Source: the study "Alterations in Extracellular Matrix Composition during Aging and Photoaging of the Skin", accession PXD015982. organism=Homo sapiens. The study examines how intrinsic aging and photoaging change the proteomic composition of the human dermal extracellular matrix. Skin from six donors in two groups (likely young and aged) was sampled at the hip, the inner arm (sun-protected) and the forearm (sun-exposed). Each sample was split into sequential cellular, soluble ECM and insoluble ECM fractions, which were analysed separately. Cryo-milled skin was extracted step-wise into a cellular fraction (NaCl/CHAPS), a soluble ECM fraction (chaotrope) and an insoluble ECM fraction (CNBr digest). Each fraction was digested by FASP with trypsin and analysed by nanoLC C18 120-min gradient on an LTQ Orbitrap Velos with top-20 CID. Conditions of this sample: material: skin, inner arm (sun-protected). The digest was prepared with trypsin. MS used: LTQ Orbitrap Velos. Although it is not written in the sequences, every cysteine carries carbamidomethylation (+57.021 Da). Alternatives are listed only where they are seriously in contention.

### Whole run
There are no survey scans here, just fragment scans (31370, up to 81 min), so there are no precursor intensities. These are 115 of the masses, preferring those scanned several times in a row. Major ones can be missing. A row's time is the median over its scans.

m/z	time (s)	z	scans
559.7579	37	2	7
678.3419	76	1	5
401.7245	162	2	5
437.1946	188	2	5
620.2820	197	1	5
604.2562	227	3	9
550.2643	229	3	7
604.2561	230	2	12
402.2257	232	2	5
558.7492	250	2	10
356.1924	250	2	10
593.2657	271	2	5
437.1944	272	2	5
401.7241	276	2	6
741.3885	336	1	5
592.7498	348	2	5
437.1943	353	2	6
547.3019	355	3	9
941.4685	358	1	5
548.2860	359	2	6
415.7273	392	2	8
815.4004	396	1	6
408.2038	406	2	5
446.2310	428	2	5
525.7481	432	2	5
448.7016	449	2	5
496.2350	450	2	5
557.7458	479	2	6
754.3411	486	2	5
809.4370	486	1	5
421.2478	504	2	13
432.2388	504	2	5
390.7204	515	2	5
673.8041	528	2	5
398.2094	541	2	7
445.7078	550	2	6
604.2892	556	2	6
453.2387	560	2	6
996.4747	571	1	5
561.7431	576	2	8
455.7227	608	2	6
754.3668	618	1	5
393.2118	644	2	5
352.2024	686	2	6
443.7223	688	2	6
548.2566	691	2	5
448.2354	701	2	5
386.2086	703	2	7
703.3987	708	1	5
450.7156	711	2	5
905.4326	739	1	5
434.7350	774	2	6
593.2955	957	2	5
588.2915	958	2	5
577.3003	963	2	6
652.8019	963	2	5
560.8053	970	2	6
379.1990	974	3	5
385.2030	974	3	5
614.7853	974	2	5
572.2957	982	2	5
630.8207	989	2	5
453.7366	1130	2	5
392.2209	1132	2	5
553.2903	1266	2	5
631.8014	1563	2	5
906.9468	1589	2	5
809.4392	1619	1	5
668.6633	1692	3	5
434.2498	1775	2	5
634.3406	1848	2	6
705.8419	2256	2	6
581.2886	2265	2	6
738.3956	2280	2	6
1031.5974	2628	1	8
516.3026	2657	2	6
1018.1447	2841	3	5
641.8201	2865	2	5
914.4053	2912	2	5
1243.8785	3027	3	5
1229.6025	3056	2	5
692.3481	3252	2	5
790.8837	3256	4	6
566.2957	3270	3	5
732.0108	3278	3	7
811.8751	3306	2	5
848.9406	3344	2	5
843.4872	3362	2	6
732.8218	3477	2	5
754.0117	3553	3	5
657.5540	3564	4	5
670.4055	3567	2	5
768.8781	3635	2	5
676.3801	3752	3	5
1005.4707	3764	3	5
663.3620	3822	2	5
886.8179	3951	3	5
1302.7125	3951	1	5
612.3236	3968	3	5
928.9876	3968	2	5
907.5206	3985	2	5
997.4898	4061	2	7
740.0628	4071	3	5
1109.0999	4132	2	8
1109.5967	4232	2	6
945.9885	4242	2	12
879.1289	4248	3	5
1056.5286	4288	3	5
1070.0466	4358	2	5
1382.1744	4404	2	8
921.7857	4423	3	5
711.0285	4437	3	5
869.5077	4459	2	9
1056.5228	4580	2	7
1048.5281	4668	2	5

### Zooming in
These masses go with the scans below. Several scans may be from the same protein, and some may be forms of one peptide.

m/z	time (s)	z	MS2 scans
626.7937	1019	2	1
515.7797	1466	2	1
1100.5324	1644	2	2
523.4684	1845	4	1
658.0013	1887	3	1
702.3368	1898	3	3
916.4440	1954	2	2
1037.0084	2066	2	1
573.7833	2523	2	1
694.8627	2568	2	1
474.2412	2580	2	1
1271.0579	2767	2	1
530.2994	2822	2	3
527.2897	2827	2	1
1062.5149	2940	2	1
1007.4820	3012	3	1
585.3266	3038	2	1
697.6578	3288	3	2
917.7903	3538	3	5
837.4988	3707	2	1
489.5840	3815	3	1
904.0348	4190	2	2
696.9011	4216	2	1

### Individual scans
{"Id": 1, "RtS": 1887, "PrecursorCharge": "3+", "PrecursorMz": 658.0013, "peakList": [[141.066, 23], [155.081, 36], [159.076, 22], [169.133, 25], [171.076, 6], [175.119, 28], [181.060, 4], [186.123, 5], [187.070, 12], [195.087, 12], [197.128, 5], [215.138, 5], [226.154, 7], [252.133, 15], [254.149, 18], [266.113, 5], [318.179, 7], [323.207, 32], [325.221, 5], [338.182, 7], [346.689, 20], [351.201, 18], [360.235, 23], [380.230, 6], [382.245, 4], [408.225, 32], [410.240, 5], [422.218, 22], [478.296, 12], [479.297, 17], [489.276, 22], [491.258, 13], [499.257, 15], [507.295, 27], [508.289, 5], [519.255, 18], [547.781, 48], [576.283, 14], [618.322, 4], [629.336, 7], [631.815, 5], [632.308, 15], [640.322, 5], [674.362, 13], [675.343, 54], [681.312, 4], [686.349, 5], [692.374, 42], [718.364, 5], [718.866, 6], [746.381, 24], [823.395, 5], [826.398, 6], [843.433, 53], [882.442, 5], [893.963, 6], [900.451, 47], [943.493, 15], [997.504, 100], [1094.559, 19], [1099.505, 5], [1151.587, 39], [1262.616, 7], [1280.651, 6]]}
Annotation:
ion	m/z
y1	175.12
y3	360.24
y4	489.28
y5	618.32
y6	675.34
y7	746.38
y8	843.43
y8^2+	422.22
y9	900.45
y10	997.50
y10^2+	499.26
y11	1094.56
y11^2+	547.78
y12	1151.59
y12^2+	576.28
y13^2+	640.32
y15^2+	718.36
b2	187.07
y8-17	826.40
y9-18	882.44
y13-17	1262.62
y13-17^2+	631.82
b3-18	266.11
b6-18	519.26
a2	159.08
internal PG	155.08
internal PV-28	169.13
internal GK	186.12
internal PV	197.13
internal PGP	252.13
internal GPV	254.15
internal PGPV	351.20
internal PGPVG	408.23
internal PGPVGV	507.30
y15^2+ M+1	718.87
Interpretation: GEPGPVGVQGPPGPAGEEGKR 99%
Source protein: Collagen alpha-1(I) chain (COL1A1, P02452)

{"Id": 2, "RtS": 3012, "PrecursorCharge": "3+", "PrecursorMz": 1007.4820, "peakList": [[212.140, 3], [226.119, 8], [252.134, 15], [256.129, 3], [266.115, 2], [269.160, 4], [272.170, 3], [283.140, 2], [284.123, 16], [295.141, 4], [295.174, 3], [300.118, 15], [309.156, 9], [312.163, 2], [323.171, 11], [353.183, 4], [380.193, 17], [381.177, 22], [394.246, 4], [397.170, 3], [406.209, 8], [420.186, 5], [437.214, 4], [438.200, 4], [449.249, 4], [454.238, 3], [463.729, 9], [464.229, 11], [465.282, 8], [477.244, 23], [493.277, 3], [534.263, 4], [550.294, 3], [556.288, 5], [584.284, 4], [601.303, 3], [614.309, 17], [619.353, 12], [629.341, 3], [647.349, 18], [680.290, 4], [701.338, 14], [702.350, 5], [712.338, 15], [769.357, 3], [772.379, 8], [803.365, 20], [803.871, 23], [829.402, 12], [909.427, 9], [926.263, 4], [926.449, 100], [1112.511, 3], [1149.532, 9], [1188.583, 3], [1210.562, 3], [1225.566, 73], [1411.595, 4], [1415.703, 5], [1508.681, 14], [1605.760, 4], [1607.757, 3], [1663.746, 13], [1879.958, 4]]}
Annotation:
ion	m/z
y2	272.17
y6	614.31
y7	701.34
y8	772.38
y9	829.40
y10	926.45
y10^2+	463.73
y12	1112.51
y13	1225.57
y16	1508.68
y17^2+	803.37
b8	647.35
b16	1415.70
y3-17	312.16
y10-17	909.43
b8-18	629.34
a8	619.35
internal PQ	226.12
internal PGP	252.13
internal PGE-18	266.12
internal GPQ	283.14
internal PGE	284.12
internal GEP(+15.99)	300.12
internal GPPG	309.16
internal PPGA	323.17
internal PGPQ	380.19
internal PPGE	381.18
internal PGEP(+15.99)	397.17
internal PGPPG	406.21
internal PGPQG	437.21
internal PGPPGA	477.24
internal PGPQGF	584.28
y10^2+ M+1	464.23
y17^2+ M+1	803.87
Interpretation: GLPGPPGAPGPQGFQGPPGEP(+15.99)GEPGASGPMGPR 40%
Source protein: Collagen alpha-1(I) chain (COL1A1, P02452), if the peptide is right

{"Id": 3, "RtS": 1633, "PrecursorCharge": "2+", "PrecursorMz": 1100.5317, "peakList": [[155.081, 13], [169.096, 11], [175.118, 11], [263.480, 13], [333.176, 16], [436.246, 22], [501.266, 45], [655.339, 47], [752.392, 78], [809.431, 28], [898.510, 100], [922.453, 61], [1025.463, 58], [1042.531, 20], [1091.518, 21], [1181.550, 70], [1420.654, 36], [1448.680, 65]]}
Annotation:
ion	m/z
y3	333.18
y5	501.27
y7	655.34
y8	752.39
y10	922.45
b11	1025.46
b13	1181.55
b16	1448.68
precursor-18^2+	1091.52
internal GP	155.08
internal PA	169.10
Interpretation: GETGPAGRP(+15.99)GEVGPP(+15.99)GPPGPAGEK 35%
Source protein: Collagen alpha-1(I) chain (COL1A1, P02452), if the peptide is right

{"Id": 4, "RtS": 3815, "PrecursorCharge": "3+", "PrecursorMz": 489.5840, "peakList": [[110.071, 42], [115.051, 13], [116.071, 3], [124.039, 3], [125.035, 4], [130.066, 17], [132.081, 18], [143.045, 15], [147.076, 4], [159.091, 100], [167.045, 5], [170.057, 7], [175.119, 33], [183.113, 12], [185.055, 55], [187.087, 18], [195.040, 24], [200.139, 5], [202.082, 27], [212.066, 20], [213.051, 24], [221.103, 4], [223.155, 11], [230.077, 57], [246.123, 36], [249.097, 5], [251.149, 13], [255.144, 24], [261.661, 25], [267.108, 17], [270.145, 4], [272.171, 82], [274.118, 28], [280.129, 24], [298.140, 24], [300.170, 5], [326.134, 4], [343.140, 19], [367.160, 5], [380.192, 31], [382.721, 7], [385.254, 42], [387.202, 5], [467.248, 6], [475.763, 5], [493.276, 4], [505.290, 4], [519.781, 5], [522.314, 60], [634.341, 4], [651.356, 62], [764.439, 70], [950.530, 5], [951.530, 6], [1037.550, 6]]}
Annotation:
ion	m/z
y1	175.12
y2	272.17
y3	385.25
y4	522.31
y4^2+	261.66
y5	651.36
y6	764.44
y6^2+	382.72
y7^2+	475.76
y8	1037.55
b2	230.08
y2-17	255.14
y4-17	505.29
y7-17^2+	467.25
b2-18	212.07
b2-17	213.05
b3-17	326.13
a2	202.08
internal HL-28	223.16
internal SW-28	246.12
internal EH-18	249.10
internal HL	251.15
internal EH	267.11
internal SW	274.12
internal WL	300.17
internal LEH	380.19
internal SWL	387.20
internal LEHL	493.28
imm(H)	110.07
imm(W)	159.09
Interpretation: DNLSSWLEHLPR 99%
Source protein: Envoplakin (EVPL, Q92817)

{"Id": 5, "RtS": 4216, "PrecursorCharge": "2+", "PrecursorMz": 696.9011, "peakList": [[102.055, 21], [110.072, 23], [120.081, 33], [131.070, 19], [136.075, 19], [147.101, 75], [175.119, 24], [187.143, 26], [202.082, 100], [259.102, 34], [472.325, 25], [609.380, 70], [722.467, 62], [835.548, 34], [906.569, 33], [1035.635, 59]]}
Annotation:
ion	m/z
y1	175.12
y4	472.33
y5	609.38
y6	722.47
y7	835.55
y9	1035.64
b2	202.08
b3	259.10
imm(E)	102.06
imm(H)	110.07
Interpretation: NSGVEALIHAILR 99%
Source protein: Junction plakoglobin (JUP, P14923)

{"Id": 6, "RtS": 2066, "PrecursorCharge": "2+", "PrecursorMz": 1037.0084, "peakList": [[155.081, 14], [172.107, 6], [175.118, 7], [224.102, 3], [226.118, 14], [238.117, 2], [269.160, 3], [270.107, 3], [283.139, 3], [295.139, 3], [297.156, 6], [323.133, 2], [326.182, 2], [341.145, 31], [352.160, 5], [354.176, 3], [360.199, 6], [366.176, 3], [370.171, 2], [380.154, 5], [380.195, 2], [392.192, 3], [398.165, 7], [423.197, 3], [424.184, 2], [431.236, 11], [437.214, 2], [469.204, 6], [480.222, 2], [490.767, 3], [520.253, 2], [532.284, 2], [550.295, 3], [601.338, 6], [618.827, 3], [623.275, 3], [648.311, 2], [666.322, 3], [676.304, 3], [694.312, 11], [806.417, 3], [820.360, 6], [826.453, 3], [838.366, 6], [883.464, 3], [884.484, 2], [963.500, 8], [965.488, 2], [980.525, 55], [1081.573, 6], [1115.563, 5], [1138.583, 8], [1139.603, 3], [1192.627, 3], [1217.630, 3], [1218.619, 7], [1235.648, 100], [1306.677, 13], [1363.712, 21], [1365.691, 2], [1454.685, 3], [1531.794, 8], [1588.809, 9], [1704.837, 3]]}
Annotation:
ion	m/z
y1	175.12
y3	360.20
y4	431.24
y6	601.34
y8	826.45
y9	883.46
y10	980.53
y11	1081.57
y12	1138.58
y13	1235.65
y14	1306.68
y15	1363.71
y17	1531.79
y18	1588.81
b5	370.17
b11	838.37
y10-17	963.50
y13-18	1217.63
y13-17	1218.62
b3-18	224.10
b5-18	352.16
b11-18	820.36
b18-18	1454.69
internal PG	155.08
internal PQ	226.12
internal DGP	270.11
internal GPQ	283.14
internal PAGA	297.16
internal PGAD	341.15
internal PGADG	398.17
internal PGPQG	437.21
internal PGPQGI	550.30
Interpretation: GSPGADGPAGAPGTPGPQGIAGQR 99%
Source protein: Collagen alpha-1(I) chain (COL1A1, P02452)

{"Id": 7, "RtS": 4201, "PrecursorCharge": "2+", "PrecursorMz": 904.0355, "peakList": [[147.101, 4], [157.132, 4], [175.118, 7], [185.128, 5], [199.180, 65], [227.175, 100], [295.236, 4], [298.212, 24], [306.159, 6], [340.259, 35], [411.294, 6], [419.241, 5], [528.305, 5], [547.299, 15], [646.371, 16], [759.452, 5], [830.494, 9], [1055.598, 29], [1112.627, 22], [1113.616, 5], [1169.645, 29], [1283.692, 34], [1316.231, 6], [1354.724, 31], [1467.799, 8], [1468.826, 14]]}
Annotation:
ion	m/z
y1	175.12
y2	306.16
y3	419.24
y4	547.30
y5	646.37
y6	759.45
y7	830.49
y9	1055.60
y9^2+	528.31
y10	1112.63
y11	1169.65
y12	1283.69
y13	1354.72
y14	1467.80
b2	227.18
b3	340.26
a2	199.18
internal LA-28	157.13
internal LA	185.13
internal ILA	298.21
internal IILA	411.29
Interpretation: LIILANGGPQALVQIMR 99%
Source protein: Junction plakoglobin (JUP, P14923)

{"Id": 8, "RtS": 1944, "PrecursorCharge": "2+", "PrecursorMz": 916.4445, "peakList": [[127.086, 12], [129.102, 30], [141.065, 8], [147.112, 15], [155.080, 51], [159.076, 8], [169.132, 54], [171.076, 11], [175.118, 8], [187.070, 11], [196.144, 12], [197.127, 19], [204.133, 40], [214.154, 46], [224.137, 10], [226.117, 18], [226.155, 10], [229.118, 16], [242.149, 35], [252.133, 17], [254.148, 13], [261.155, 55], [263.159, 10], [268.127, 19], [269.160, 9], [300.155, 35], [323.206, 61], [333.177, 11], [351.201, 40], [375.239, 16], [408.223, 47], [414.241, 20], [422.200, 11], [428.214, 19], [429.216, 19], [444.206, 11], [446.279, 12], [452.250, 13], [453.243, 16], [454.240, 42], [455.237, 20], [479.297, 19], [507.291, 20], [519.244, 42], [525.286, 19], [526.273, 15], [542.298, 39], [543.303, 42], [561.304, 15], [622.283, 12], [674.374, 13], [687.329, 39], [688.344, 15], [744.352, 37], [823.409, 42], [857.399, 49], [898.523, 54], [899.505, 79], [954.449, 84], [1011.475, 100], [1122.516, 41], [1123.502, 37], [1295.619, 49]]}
Compared with scan 1, the neutral mass is about 140.11 Da lighter. Recurring here: scan 1's b2. Shifted by that mass: scan 1's y10 to 857.40 (y9 here), y11 to 954.45 (y10 here), y12 to 1011.48 (y11 here).
Annotation:
ion	m/z
y1	147.11
y2	204.13
y3	333.18
y5	519.24
y7	687.33
y8	744.35
y9	857.40
y10	954.45
y11	1011.48
y14	1295.62
y18^2+	823.41
b2	187.07
y1-18	129.10
y4-18	444.21
y12-17	1122.52
a2	159.08
internal GPA	226.12
internal PGP	252.13
internal GPV	254.15
internal GPP(+15.99)	268.13
internal PGPV	351.20
internal PGPVG	408.22
internal PGPVGV	507.29
Interpretation: GEPGPVGVQGPP(+15.99)GPAGEEGK 75%
Source protein: Collagen alpha-1(I) chain (COL1A1, P02452), if the peptide is right

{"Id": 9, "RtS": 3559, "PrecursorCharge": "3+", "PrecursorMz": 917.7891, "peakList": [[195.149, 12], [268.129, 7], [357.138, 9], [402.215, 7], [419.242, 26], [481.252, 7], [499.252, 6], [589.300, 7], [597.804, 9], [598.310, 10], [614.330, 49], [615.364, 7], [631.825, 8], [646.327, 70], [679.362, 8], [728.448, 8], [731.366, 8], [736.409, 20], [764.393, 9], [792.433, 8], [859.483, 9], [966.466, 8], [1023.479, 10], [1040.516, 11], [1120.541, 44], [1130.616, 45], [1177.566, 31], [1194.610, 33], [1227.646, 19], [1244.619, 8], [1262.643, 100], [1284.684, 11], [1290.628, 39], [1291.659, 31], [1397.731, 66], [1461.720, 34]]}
Annotation:
ion	m/z
y3	419.24
y5	679.36
y6	792.43
y10	1194.61
y10^2+	597.80
y11	1291.66
y11^2+	646.33
y13	1461.72
y13^2+	731.37
b3	268.13
b5	481.25
b8	764.39
b12	1120.54
b13	1177.57
b14	1290.63
y3-17	402.22
y5-64	615.36
y6-64	728.45
y7-64	859.48
y10-17^2+	589.30
y11-64^2+	614.33
y12-64	1284.68
y13-64	1397.73
a8	736.41
a14	1262.64
internal P(+15.99)GAD	357.14
y10^2+ M+1	598.31
Interpretation: GPP(+15.99)GRP(+15.99)GLP(+15.99)GADGLP(+15.99)GPP(+15.99)GTMLM(+15.99)LPFR 35%
Source protein: Collagen alpha-1(V) chain (COL5A1, P20908) (or a close relative), if the peptide is right

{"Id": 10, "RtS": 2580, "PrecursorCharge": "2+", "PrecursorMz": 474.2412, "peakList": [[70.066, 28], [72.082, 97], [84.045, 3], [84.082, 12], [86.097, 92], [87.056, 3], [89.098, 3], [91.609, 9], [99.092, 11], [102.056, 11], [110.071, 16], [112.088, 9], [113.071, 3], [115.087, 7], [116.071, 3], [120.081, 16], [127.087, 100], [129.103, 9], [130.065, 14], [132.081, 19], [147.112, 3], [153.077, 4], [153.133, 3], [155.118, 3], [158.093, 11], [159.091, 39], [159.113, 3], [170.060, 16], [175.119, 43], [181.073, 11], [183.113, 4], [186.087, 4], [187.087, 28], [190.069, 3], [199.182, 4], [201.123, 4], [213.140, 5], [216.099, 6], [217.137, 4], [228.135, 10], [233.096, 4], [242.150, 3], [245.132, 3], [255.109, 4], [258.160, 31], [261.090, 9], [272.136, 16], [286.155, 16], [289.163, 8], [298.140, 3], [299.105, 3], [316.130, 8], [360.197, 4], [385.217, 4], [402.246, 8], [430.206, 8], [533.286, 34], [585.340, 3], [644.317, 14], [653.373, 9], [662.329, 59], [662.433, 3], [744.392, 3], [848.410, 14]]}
Annotation:
ion	m/z
y1	175.12
y2	289.16
y3	402.25
y4	533.29
y5	662.33
y6	848.41
b2	286.16
y1-17	158.09
y2-17	272.14
y3-17	385.22
y5-18	644.32
a2	258.16
internal ML-28	217.14
internal LN	228.14
internal EM-28	233.10
internal ML	245.13
internal EM	261.09
internal WE	316.13
imm(V)	72.08
imm(E-18)	84.05
imm(L/I)	86.10
imm(N)	87.06
imm(E)	102.06
imm(R-17)	112.09
imm(W)	159.09
Interpretation: VWEMLNR 99%
Source protein: Envoplakin (EVPL, Q92817)

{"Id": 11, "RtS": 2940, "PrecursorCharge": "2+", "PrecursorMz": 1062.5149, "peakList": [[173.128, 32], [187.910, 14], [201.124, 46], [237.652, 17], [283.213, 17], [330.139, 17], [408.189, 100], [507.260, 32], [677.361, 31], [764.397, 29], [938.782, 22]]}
Annotation:
ion	m/z
y3	408.19
y4	507.26
y6	677.36
y7	764.40
b2	201.12
a2	173.13
internal SNQ	330.14
Interpretation: TVISNQMCQGQLSGIVCTK 90%
Source protein: Fibrillin-1 (FBN1, P35555)

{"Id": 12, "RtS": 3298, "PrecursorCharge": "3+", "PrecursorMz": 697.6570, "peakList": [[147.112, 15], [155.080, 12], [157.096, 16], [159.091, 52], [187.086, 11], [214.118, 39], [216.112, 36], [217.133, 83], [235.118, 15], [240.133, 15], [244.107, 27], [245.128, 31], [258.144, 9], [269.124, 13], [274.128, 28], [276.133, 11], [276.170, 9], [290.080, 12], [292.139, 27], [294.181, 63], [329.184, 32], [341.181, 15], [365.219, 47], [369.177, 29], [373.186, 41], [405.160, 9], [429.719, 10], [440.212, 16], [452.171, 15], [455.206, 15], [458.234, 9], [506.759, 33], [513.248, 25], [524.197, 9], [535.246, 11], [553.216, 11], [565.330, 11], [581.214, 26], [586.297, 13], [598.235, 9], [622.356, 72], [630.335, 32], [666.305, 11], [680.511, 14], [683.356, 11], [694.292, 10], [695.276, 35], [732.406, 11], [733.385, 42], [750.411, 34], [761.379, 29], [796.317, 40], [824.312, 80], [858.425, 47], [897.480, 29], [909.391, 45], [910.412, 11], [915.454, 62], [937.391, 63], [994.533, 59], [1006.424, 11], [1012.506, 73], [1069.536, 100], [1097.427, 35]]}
Annotation:
ion	m/z
y1	147.11
y2	294.18
y3	365.22
y5	565.33
y6	622.36
y7	750.41
y8	897.48
y9	994.53
b2	244.11
b5	535.25
b6	695.28
b7	824.31
b8	937.39
b9	1097.43
y2-18	276.17
y7-18	732.41
y7-17	733.39
a2	216.11
a7	796.32
internal GTV-18	240.13
internal GTV	258.14
internal GPH	292.14
internal PFQ	373.19
internal CPF	405.16
internal GPHC	452.17
imm(W)	159.09
Interpretation: GWGPHCEICPFQGTVAFK 99%
Source protein: Fibrillin-1 (FBN1, P35555)
Probably mixed in: GVGLGPGPMGLMGPR [z=2] - b2 157.10, b3 214.12, y6 630.34, y7 761.38, y8 858.43, y9 915.45, y10 1012.51

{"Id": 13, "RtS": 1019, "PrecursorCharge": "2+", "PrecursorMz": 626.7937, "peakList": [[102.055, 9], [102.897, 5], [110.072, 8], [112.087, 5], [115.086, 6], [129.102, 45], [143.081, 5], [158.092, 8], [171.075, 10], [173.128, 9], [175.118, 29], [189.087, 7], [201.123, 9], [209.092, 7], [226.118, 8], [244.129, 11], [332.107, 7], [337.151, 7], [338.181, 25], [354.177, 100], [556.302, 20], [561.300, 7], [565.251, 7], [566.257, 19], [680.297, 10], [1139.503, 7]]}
Annotation:
ion	m/z
y1	175.12
y2	338.18
y4	566.26
y5	680.30
y9	1139.50
b2	201.12
y1-17	158.09
a2	173.13
internal SED	332.11
imm(E)	102.06
imm(R-17)	112.09
Interpretation: ISEDKNP(+15.99)DYR 60%
Source protein: Junction plakoglobin (JUP, P14923), if the peptide is right

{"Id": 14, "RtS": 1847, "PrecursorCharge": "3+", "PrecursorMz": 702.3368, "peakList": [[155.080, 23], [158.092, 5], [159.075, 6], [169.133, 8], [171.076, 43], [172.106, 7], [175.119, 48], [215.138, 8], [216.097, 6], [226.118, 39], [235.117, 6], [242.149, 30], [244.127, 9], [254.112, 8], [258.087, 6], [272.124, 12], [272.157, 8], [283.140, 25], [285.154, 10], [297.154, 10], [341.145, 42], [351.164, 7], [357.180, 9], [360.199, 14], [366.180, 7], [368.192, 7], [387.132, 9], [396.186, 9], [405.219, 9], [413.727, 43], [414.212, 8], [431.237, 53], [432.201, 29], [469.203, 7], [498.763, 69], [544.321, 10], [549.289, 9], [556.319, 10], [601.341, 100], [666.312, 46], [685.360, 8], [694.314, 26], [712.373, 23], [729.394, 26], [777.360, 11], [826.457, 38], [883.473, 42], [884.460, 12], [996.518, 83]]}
Annotation:
ion	m/z
y1	175.12
y3	360.20
y4	431.24
y5	544.32
y6	601.34
y7	729.39
y8	826.46
y8^2+	413.73
y9	883.47
y10	996.52
y10^2+	498.76
y11^2+	549.29
y1-17	158.09
y4-17	414.21
y7-17	712.37
y8-17^2+	405.22
internal GP	155.08
internal GT	159.08
internal P(+15.99)G	171.08
internal PQ	226.12
internal GIA	242.15
internal GTP(+15.99)-18	254.11
internal GTP(+15.99)	272.12
internal GPQ	283.14
internal PAGA	297.15
internal ADGP	341.15
internal P(+15.99)GPQ	396.19
Interpretation: GSP(+15.99)GADGPAGAPGTP(+15.99)GPQGIAGQR 15%; alternatively GSPGADGPAGAP(+15.99)GTP(+15.99)GPQGIAGQR 15%
The fragments leave the site open.
Source protein: Collagen alpha-1(I) chain (COL1A1, P02452), if the peptide is right

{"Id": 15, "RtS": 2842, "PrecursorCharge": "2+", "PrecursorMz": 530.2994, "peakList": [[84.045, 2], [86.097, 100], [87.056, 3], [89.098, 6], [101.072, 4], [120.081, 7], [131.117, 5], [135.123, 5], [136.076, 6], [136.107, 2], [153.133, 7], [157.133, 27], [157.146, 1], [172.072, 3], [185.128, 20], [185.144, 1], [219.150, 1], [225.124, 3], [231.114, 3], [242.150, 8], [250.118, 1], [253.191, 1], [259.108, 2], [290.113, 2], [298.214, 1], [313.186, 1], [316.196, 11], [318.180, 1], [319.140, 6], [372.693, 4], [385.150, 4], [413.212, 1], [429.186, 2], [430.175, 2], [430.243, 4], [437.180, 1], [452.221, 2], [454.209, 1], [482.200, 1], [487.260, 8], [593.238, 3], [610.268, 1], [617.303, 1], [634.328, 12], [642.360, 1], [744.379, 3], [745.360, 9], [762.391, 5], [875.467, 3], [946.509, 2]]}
Annotation:
ion	m/z
y1	153.13
y2	316.20
y3	430.24
y4	487.26
y5	634.33
y6	762.39
y7	875.47
y8	946.51
b2	185.13
b3	298.21
y1-18	135.12
y1-17	136.11
y3-17	413.21
y5-17	617.30
y6-17	745.36
a2	157.13
internal GN	172.07
internal IQ	242.15
internal AIQ	313.19
internal FGN	319.14
internal FGNY	482.20
imm(Q-17)	84.05
imm(L/I)	86.10
imm(N)	87.06
imm(Q)	101.07
imm(F)	120.08
imm(Y)	136.08
Interpretation: LAIQFGNYK(+6.02) 99%
Source protein: Biglycan (BGN, P21810)

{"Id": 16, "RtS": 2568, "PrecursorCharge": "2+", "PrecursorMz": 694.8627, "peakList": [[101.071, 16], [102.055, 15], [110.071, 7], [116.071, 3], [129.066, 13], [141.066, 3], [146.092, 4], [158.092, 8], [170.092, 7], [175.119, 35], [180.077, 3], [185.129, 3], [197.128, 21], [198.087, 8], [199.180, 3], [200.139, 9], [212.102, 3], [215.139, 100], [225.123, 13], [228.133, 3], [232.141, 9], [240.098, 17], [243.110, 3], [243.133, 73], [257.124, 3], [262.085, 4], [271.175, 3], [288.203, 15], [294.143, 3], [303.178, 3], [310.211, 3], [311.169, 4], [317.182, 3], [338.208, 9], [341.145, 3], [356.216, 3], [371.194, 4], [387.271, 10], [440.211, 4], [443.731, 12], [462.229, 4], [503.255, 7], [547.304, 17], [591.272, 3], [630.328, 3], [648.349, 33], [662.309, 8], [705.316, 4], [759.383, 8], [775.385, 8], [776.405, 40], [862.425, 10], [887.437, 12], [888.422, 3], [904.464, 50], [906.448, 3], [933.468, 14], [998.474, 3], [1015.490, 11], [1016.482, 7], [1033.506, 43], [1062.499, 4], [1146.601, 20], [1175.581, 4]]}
Annotation:
ion	m/z
y1	175.12
y2	288.20
y3	387.27
y4	547.30
y5	648.35
y6	776.41
y7	904.46
y8	1033.51
y9	1146.60
b2	243.13
b3	356.22
y1-17	158.09
y2-17	271.18
y6-17	759.38
y7-17	887.44
y7-18^2+	443.73
y8-18	1015.49
y8-17	1016.48
b2-18	225.12
b3-18	338.21
a1	102.06
a2	215.14
internal QQ	257.12
internal TC	262.09
internal LEQ	371.19
imm(Q)	101.07
Interpretation: ELLEQQTCVLR 99%
Source protein: Envoplakin (EVPL, Q92817)
Probably mixed in: QSLEASLAETEGR [z=2] - y2 232.14, y4 462.23, y5 591.27, y6 662.31, y8 862.43, y9 933.47, y10 1062.50, y11 1175.58

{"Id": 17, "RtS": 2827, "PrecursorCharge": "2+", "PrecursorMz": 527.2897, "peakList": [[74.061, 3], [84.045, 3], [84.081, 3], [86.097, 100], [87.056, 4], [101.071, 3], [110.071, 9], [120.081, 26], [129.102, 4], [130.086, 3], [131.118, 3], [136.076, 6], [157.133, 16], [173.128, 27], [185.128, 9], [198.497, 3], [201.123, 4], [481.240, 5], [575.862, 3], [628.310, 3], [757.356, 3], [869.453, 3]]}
Relative to scan 15, this peptide measures about 6.02 Da lighter. Recurring here: scan 15's b2. Moved by the same mass: that scan's y4 to 481.24, y5 to 628.31, y7 to 869.45.
Annotation:
ion	m/z
y4	481.24
y5	628.31
y7	869.45
b2	185.13
y1-18	129.10
y1-17	130.09
a2	157.13
imm(Q-17)	84.05
imm(K-17)	84.08
imm(L/I)	86.10
imm(N)	87.06
imm(Q)	101.07
imm(F)	120.08
imm(Y)	136.08
Interpretation: LAIQFGNYK 90%
Source protein: Biglycan (BGN, P21810)

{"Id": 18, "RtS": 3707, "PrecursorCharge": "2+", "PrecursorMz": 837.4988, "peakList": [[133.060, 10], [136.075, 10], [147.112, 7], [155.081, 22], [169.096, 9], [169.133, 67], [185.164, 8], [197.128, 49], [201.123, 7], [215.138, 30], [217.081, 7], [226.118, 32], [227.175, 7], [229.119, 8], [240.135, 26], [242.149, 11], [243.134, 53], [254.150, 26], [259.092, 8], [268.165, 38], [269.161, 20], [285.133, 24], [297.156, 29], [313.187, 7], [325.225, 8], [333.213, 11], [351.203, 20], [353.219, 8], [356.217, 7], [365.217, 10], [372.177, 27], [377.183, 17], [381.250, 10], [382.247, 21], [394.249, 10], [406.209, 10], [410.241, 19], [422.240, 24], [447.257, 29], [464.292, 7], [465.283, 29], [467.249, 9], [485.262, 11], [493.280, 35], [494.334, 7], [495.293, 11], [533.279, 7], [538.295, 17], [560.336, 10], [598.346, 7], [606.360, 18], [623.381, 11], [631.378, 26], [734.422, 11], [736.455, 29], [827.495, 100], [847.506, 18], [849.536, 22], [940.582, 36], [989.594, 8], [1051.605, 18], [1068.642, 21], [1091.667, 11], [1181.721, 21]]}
Annotation:
ion	m/z
y1	147.11
y3	333.21
y4	447.26
y5	560.34
y6	631.38
y8	827.50
y9	940.58
y10	1068.64
y11	1181.72
b2	197.13
b3	254.15
b4	351.20
b5	422.24
b6	493.28
b7	606.36
b8	734.42
b9	847.51
y10-17	1051.61
a2	169.13
a6	465.28
internal GP	155.08
internal PA	169.10
internal GPA	226.12
internal PAA	240.14
internal LQ	242.15
internal PVA	268.17
internal GPAA	297.16
internal ALQ	313.19
internal PAAL	353.22
internal LPVA	381.25
internal PVALN	495.29
Interpretation: PVGPAALQLPVALNSVK 99%
Source protein: Envoplakin (EVPL, Q92817)

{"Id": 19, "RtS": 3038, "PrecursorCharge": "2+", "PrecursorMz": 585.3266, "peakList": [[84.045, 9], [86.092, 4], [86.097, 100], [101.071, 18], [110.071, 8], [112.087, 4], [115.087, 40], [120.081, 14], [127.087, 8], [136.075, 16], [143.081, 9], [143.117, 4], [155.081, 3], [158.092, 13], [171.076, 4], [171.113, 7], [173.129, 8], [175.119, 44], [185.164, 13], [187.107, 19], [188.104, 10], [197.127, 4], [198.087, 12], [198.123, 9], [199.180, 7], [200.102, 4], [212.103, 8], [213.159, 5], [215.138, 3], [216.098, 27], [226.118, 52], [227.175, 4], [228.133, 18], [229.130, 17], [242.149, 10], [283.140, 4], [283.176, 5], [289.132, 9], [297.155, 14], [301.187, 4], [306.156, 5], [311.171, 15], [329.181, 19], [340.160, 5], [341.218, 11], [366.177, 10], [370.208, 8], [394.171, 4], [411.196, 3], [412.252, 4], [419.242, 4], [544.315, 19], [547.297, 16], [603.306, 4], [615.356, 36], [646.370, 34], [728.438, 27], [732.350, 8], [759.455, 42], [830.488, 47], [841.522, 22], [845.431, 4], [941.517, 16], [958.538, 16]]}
Relative to scan 7, this peptide measures about 637.42 Da lighter. Recurring here: that scan's y1, y2, y3, y4, y5, y6 and y7.
Annotation:
ion	m/z
y1	175.12
y2	306.16
y3	419.24
y4	547.30
y5	646.37
y6	759.46
y7	830.49
y8	958.54
b3	212.10
b4	340.16
b5	411.20
y1-17	158.09
y2-17	289.13
y8-17	941.52
b5-17	394.17
internal GPQ	283.14
internal PQA	297.16
internal LVQ	341.22
internal QALV	412.25
imm(Q-17)	84.05
imm(L/I)	86.10
imm(Q)	101.07
imm(R-17)	112.09
Interpretation: GGPQALVQIMR 99%
Source protein: Junction plakoglobin (JUP, P14923)

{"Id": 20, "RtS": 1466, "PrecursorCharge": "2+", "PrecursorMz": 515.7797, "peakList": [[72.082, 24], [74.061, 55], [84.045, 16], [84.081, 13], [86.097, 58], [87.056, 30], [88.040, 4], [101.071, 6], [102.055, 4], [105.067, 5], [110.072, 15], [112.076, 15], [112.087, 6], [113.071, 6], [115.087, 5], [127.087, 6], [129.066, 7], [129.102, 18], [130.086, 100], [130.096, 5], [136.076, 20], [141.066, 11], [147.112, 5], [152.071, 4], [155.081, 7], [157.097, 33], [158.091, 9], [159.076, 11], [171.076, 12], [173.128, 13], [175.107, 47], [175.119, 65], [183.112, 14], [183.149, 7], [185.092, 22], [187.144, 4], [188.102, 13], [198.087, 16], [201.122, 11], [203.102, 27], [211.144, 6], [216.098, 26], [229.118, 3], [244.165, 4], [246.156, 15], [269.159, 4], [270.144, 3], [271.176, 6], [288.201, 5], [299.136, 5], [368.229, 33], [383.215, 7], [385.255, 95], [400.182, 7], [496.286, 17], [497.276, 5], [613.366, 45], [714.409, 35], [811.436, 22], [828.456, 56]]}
Annotation:
ion	m/z
y1	175.12
y2	288.20
y3	385.26
y5	613.37
y6	714.41
y7	828.46
b2	203.10
y1-17	158.09
y2-17	271.18
y3-17	368.23
y4-18	496.29
y4-17	497.28
y7-17	811.44
b2-18	185.09
b3-18	299.14
b4-18	400.18
a1	74.06
a2	175.11
internal TV-28	173.13
internal TV-18	183.11
internal PL-28	183.15
internal TN-28	188.10
internal TN-18	198.09
internal TV	201.12
internal PL	211.14
internal TN	216.10
internal VE	229.12
imm(V)	72.08
imm(E-18)	84.05
imm(L/I)	86.10
imm(N)	87.06
imm(E)	102.06
imm(R-17)	112.09
Interpretation: TTNTVEPLR 99%
Source protein: Lymphocyte antigen 6D (LY6D, Q14210)

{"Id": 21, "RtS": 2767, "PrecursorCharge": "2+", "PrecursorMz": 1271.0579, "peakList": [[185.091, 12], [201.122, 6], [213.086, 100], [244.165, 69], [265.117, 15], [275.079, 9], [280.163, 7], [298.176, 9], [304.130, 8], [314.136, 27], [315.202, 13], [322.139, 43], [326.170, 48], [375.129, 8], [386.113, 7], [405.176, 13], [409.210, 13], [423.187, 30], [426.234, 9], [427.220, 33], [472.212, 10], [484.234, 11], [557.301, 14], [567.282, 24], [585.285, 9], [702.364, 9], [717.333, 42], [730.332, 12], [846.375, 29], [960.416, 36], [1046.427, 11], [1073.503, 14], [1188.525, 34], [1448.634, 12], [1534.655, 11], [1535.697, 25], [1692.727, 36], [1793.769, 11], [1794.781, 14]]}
Annotation:
ion	m/z
y2	244.17
y3	315.20
y5	557.30
y6	717.33
y7	846.38
y8	960.42
y9	1073.50
y10	1188.53
y13	1534.66
y15	1692.73
y16	1793.77
b3	322.14
b4	423.19
y3-17	298.18
y4-17	426.23
b3-18	304.13
b4-18	405.18
b7-18	730.33
internal PD-28	185.09
internal PD	213.09
internal YT	265.12
internal CN	275.08
internal TPD	314.14
internal PDI	326.17
internal CVD	375.13
internal TPDI	427.22
internal PDITGT	585.29
y16 M+1	1794.78
Interpretation: TGYTPDITGTSCVDLNECNQAPK 99%
Source protein: Fibrillin-1 (FBN1, P35555)

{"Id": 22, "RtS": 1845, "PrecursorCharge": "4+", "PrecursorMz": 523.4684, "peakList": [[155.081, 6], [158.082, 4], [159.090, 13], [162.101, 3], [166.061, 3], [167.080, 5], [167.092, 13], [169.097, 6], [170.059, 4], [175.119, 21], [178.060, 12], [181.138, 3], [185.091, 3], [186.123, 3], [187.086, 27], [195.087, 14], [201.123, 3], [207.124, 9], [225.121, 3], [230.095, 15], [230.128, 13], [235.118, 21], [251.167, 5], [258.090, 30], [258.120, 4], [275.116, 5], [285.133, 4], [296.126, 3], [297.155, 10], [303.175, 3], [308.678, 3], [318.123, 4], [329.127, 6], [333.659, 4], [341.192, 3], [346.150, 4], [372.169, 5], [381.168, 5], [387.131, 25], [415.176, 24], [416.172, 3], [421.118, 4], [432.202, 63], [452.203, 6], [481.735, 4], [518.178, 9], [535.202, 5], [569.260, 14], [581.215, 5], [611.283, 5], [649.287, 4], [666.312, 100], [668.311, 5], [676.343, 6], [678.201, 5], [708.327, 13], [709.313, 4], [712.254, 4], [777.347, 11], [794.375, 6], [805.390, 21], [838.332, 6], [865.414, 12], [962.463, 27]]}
Annotation:
ion	m/z
y1	175.12
y3	432.20
y4	569.26
y4^2+	285.13
y5	666.31
y5^2+	333.66
y6	794.38
y7	865.41
y8	962.46
y8^2+	481.74
b2	258.12
b4	452.20
b7	838.33
y2-17	318.12
y3-17	415.18
y5-17	649.29
y6-17	777.35
a2	230.13
internal GH-28	167.09
internal PA	169.10
internal GH	195.09
internal HP-28	207.12
internal PC-28	230.10
internal HP	235.12
internal PC	258.09
internal PAQ	297.16
internal CPA	329.13
internal WGH	381.17
internal PCE	387.13
internal CEM	421.12
internal PCEMC	678.20
imm(W)	159.09
Interpretation: AWGHPCEMCPAQPHPCR 99%
Source protein: Fibrillin-1 (FBN1, P35555)

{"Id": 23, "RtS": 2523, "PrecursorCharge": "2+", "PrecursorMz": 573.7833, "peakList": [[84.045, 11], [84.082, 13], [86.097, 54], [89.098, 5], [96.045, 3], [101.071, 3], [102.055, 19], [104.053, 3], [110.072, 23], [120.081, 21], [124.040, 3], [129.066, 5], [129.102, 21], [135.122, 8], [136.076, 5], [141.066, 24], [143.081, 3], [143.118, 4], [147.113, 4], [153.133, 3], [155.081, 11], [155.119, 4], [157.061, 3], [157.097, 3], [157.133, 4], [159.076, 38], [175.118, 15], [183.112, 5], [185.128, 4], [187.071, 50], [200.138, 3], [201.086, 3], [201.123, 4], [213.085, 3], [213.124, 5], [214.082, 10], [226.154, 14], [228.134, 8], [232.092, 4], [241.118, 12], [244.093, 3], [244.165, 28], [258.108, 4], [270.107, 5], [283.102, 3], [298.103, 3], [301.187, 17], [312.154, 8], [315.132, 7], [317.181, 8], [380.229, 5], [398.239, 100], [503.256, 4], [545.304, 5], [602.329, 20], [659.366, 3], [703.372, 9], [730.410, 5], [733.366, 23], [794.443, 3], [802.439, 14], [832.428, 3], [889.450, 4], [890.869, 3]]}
Annotation:
ion	m/z
y1	147.11
y2	244.17
y3	301.19
y4	398.24
y5	545.30
y6	602.33
y7	733.37
b2	187.07
b3	258.11
b4	315.13
y1-18	129.10
y2-18	226.15
y4-18	380.23
b4-17	298.10
a2	159.08
internal AG-28	101.07
internal AG	129.07
internal PG	155.08
internal GV	157.10
internal Q(+0.98)A	201.09
internal AGV	228.13
imm(K-17)	84.08
imm(M)	104.05
imm(F)	120.08
Interpretation: GQ(+0.98)AGVMGFPGPK 99%
Source protein: Collagen alpha-1(I) chain (COL1A1, P02452)

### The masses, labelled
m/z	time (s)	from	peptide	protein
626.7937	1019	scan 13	ISEDKNP(+15.99)DYR (uncertain)	JUP, if the peptide is right
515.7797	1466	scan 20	TTNTVEPLR	LY6D
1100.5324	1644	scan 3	GETGPAGRP(+15.99)GEVGPP(+15.99)GPPGPAGEK (only a guess)	COL1A1, if the peptide is right
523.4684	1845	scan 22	AWGHPCEMCPAQPHPCR	FBN1
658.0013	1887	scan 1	GEPGPVGVQGPPGPAGEEGKR	COL1A1
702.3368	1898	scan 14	GSP(+15.99)GADGPAGAPGTP(+15.99)GPQGIAGQR (only a guess)	COL1A1, if the peptide is right
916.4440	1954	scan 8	GEPGPVGVQGPP(+15.99)GPAGEEGK (uncertain)	COL1A1, if the peptide is right
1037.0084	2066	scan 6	GSPGADGPAGAPGTPGPQGIAGQR	COL1A1
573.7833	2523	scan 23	GQ(+0.98)AGVMGFPGPK	COL1A1
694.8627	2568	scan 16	ELLEQQTCVLR	EVPL
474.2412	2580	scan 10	VWEMLNR	EVPL
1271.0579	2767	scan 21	TGYTPDITGTSCVDLNECNQAPK	FBN1
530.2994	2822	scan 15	LAIQFGNYK(+6.02)	BGN
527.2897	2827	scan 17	LAIQFGNYK	BGN
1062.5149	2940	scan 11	TVISNQMCQGQLSGIVCTK	FBN1
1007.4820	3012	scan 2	GLPGPPGAPGPQGFQGPPGEP(+15.99)GEPGASGPMGPR (only a guess)	COL1A1, if the peptide is right
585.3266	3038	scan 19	GGPQALVQIMR	JUP
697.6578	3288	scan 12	GWGPHCEICPFQGTVAFK	FBN1
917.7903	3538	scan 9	GPP(+15.99)GRP(+15.99)GLP(+15.99)GADGLP(+15.99)GPP(+15.99)GTMLM(+15.99)LPFR (only a guess)	COL5A1 (or a close relative), if the peptide is right
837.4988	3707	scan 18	PVGPAALQLPVALNSVK	EVPL
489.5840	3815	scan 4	DNLSSWLEHLPR	EVPL
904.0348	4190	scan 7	LIILANGGPQALVQIMR	JUP
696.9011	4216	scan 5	NSGVEALIHAILR	JUP

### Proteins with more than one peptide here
- Scans 1, 6 and 23: 3 peptides of Collagen alpha-1(I) chain (COL1A1, P02452). These scans cover residues 449-469, 575-586 and 935-958 of its 1464 residues. Scans 2, 3, 8 and 14 may belong here too.
- Scans 4, 10, 16 and 18: 4 peptides of Envoplakin (EVPL, Q92817). These scans cover residues 598-614, 681-691, 760-771 and 1539-1545 of its 2033 residues.
- Scans 5, 7 and 19: 3 peptides of Junction plakoglobin (JUP, P14923). These scans cover residues 304-320 and 432-444 of its 745 residues. Scan 13 may belong here too.
- Scans 11, 12, 21 and 22: 4 peptides of Fibrillin-1 (FBN1, P35555). These scans cover residues 188-206, 216-232, 2370-2387 and 2431-2453 of its 2871 residues.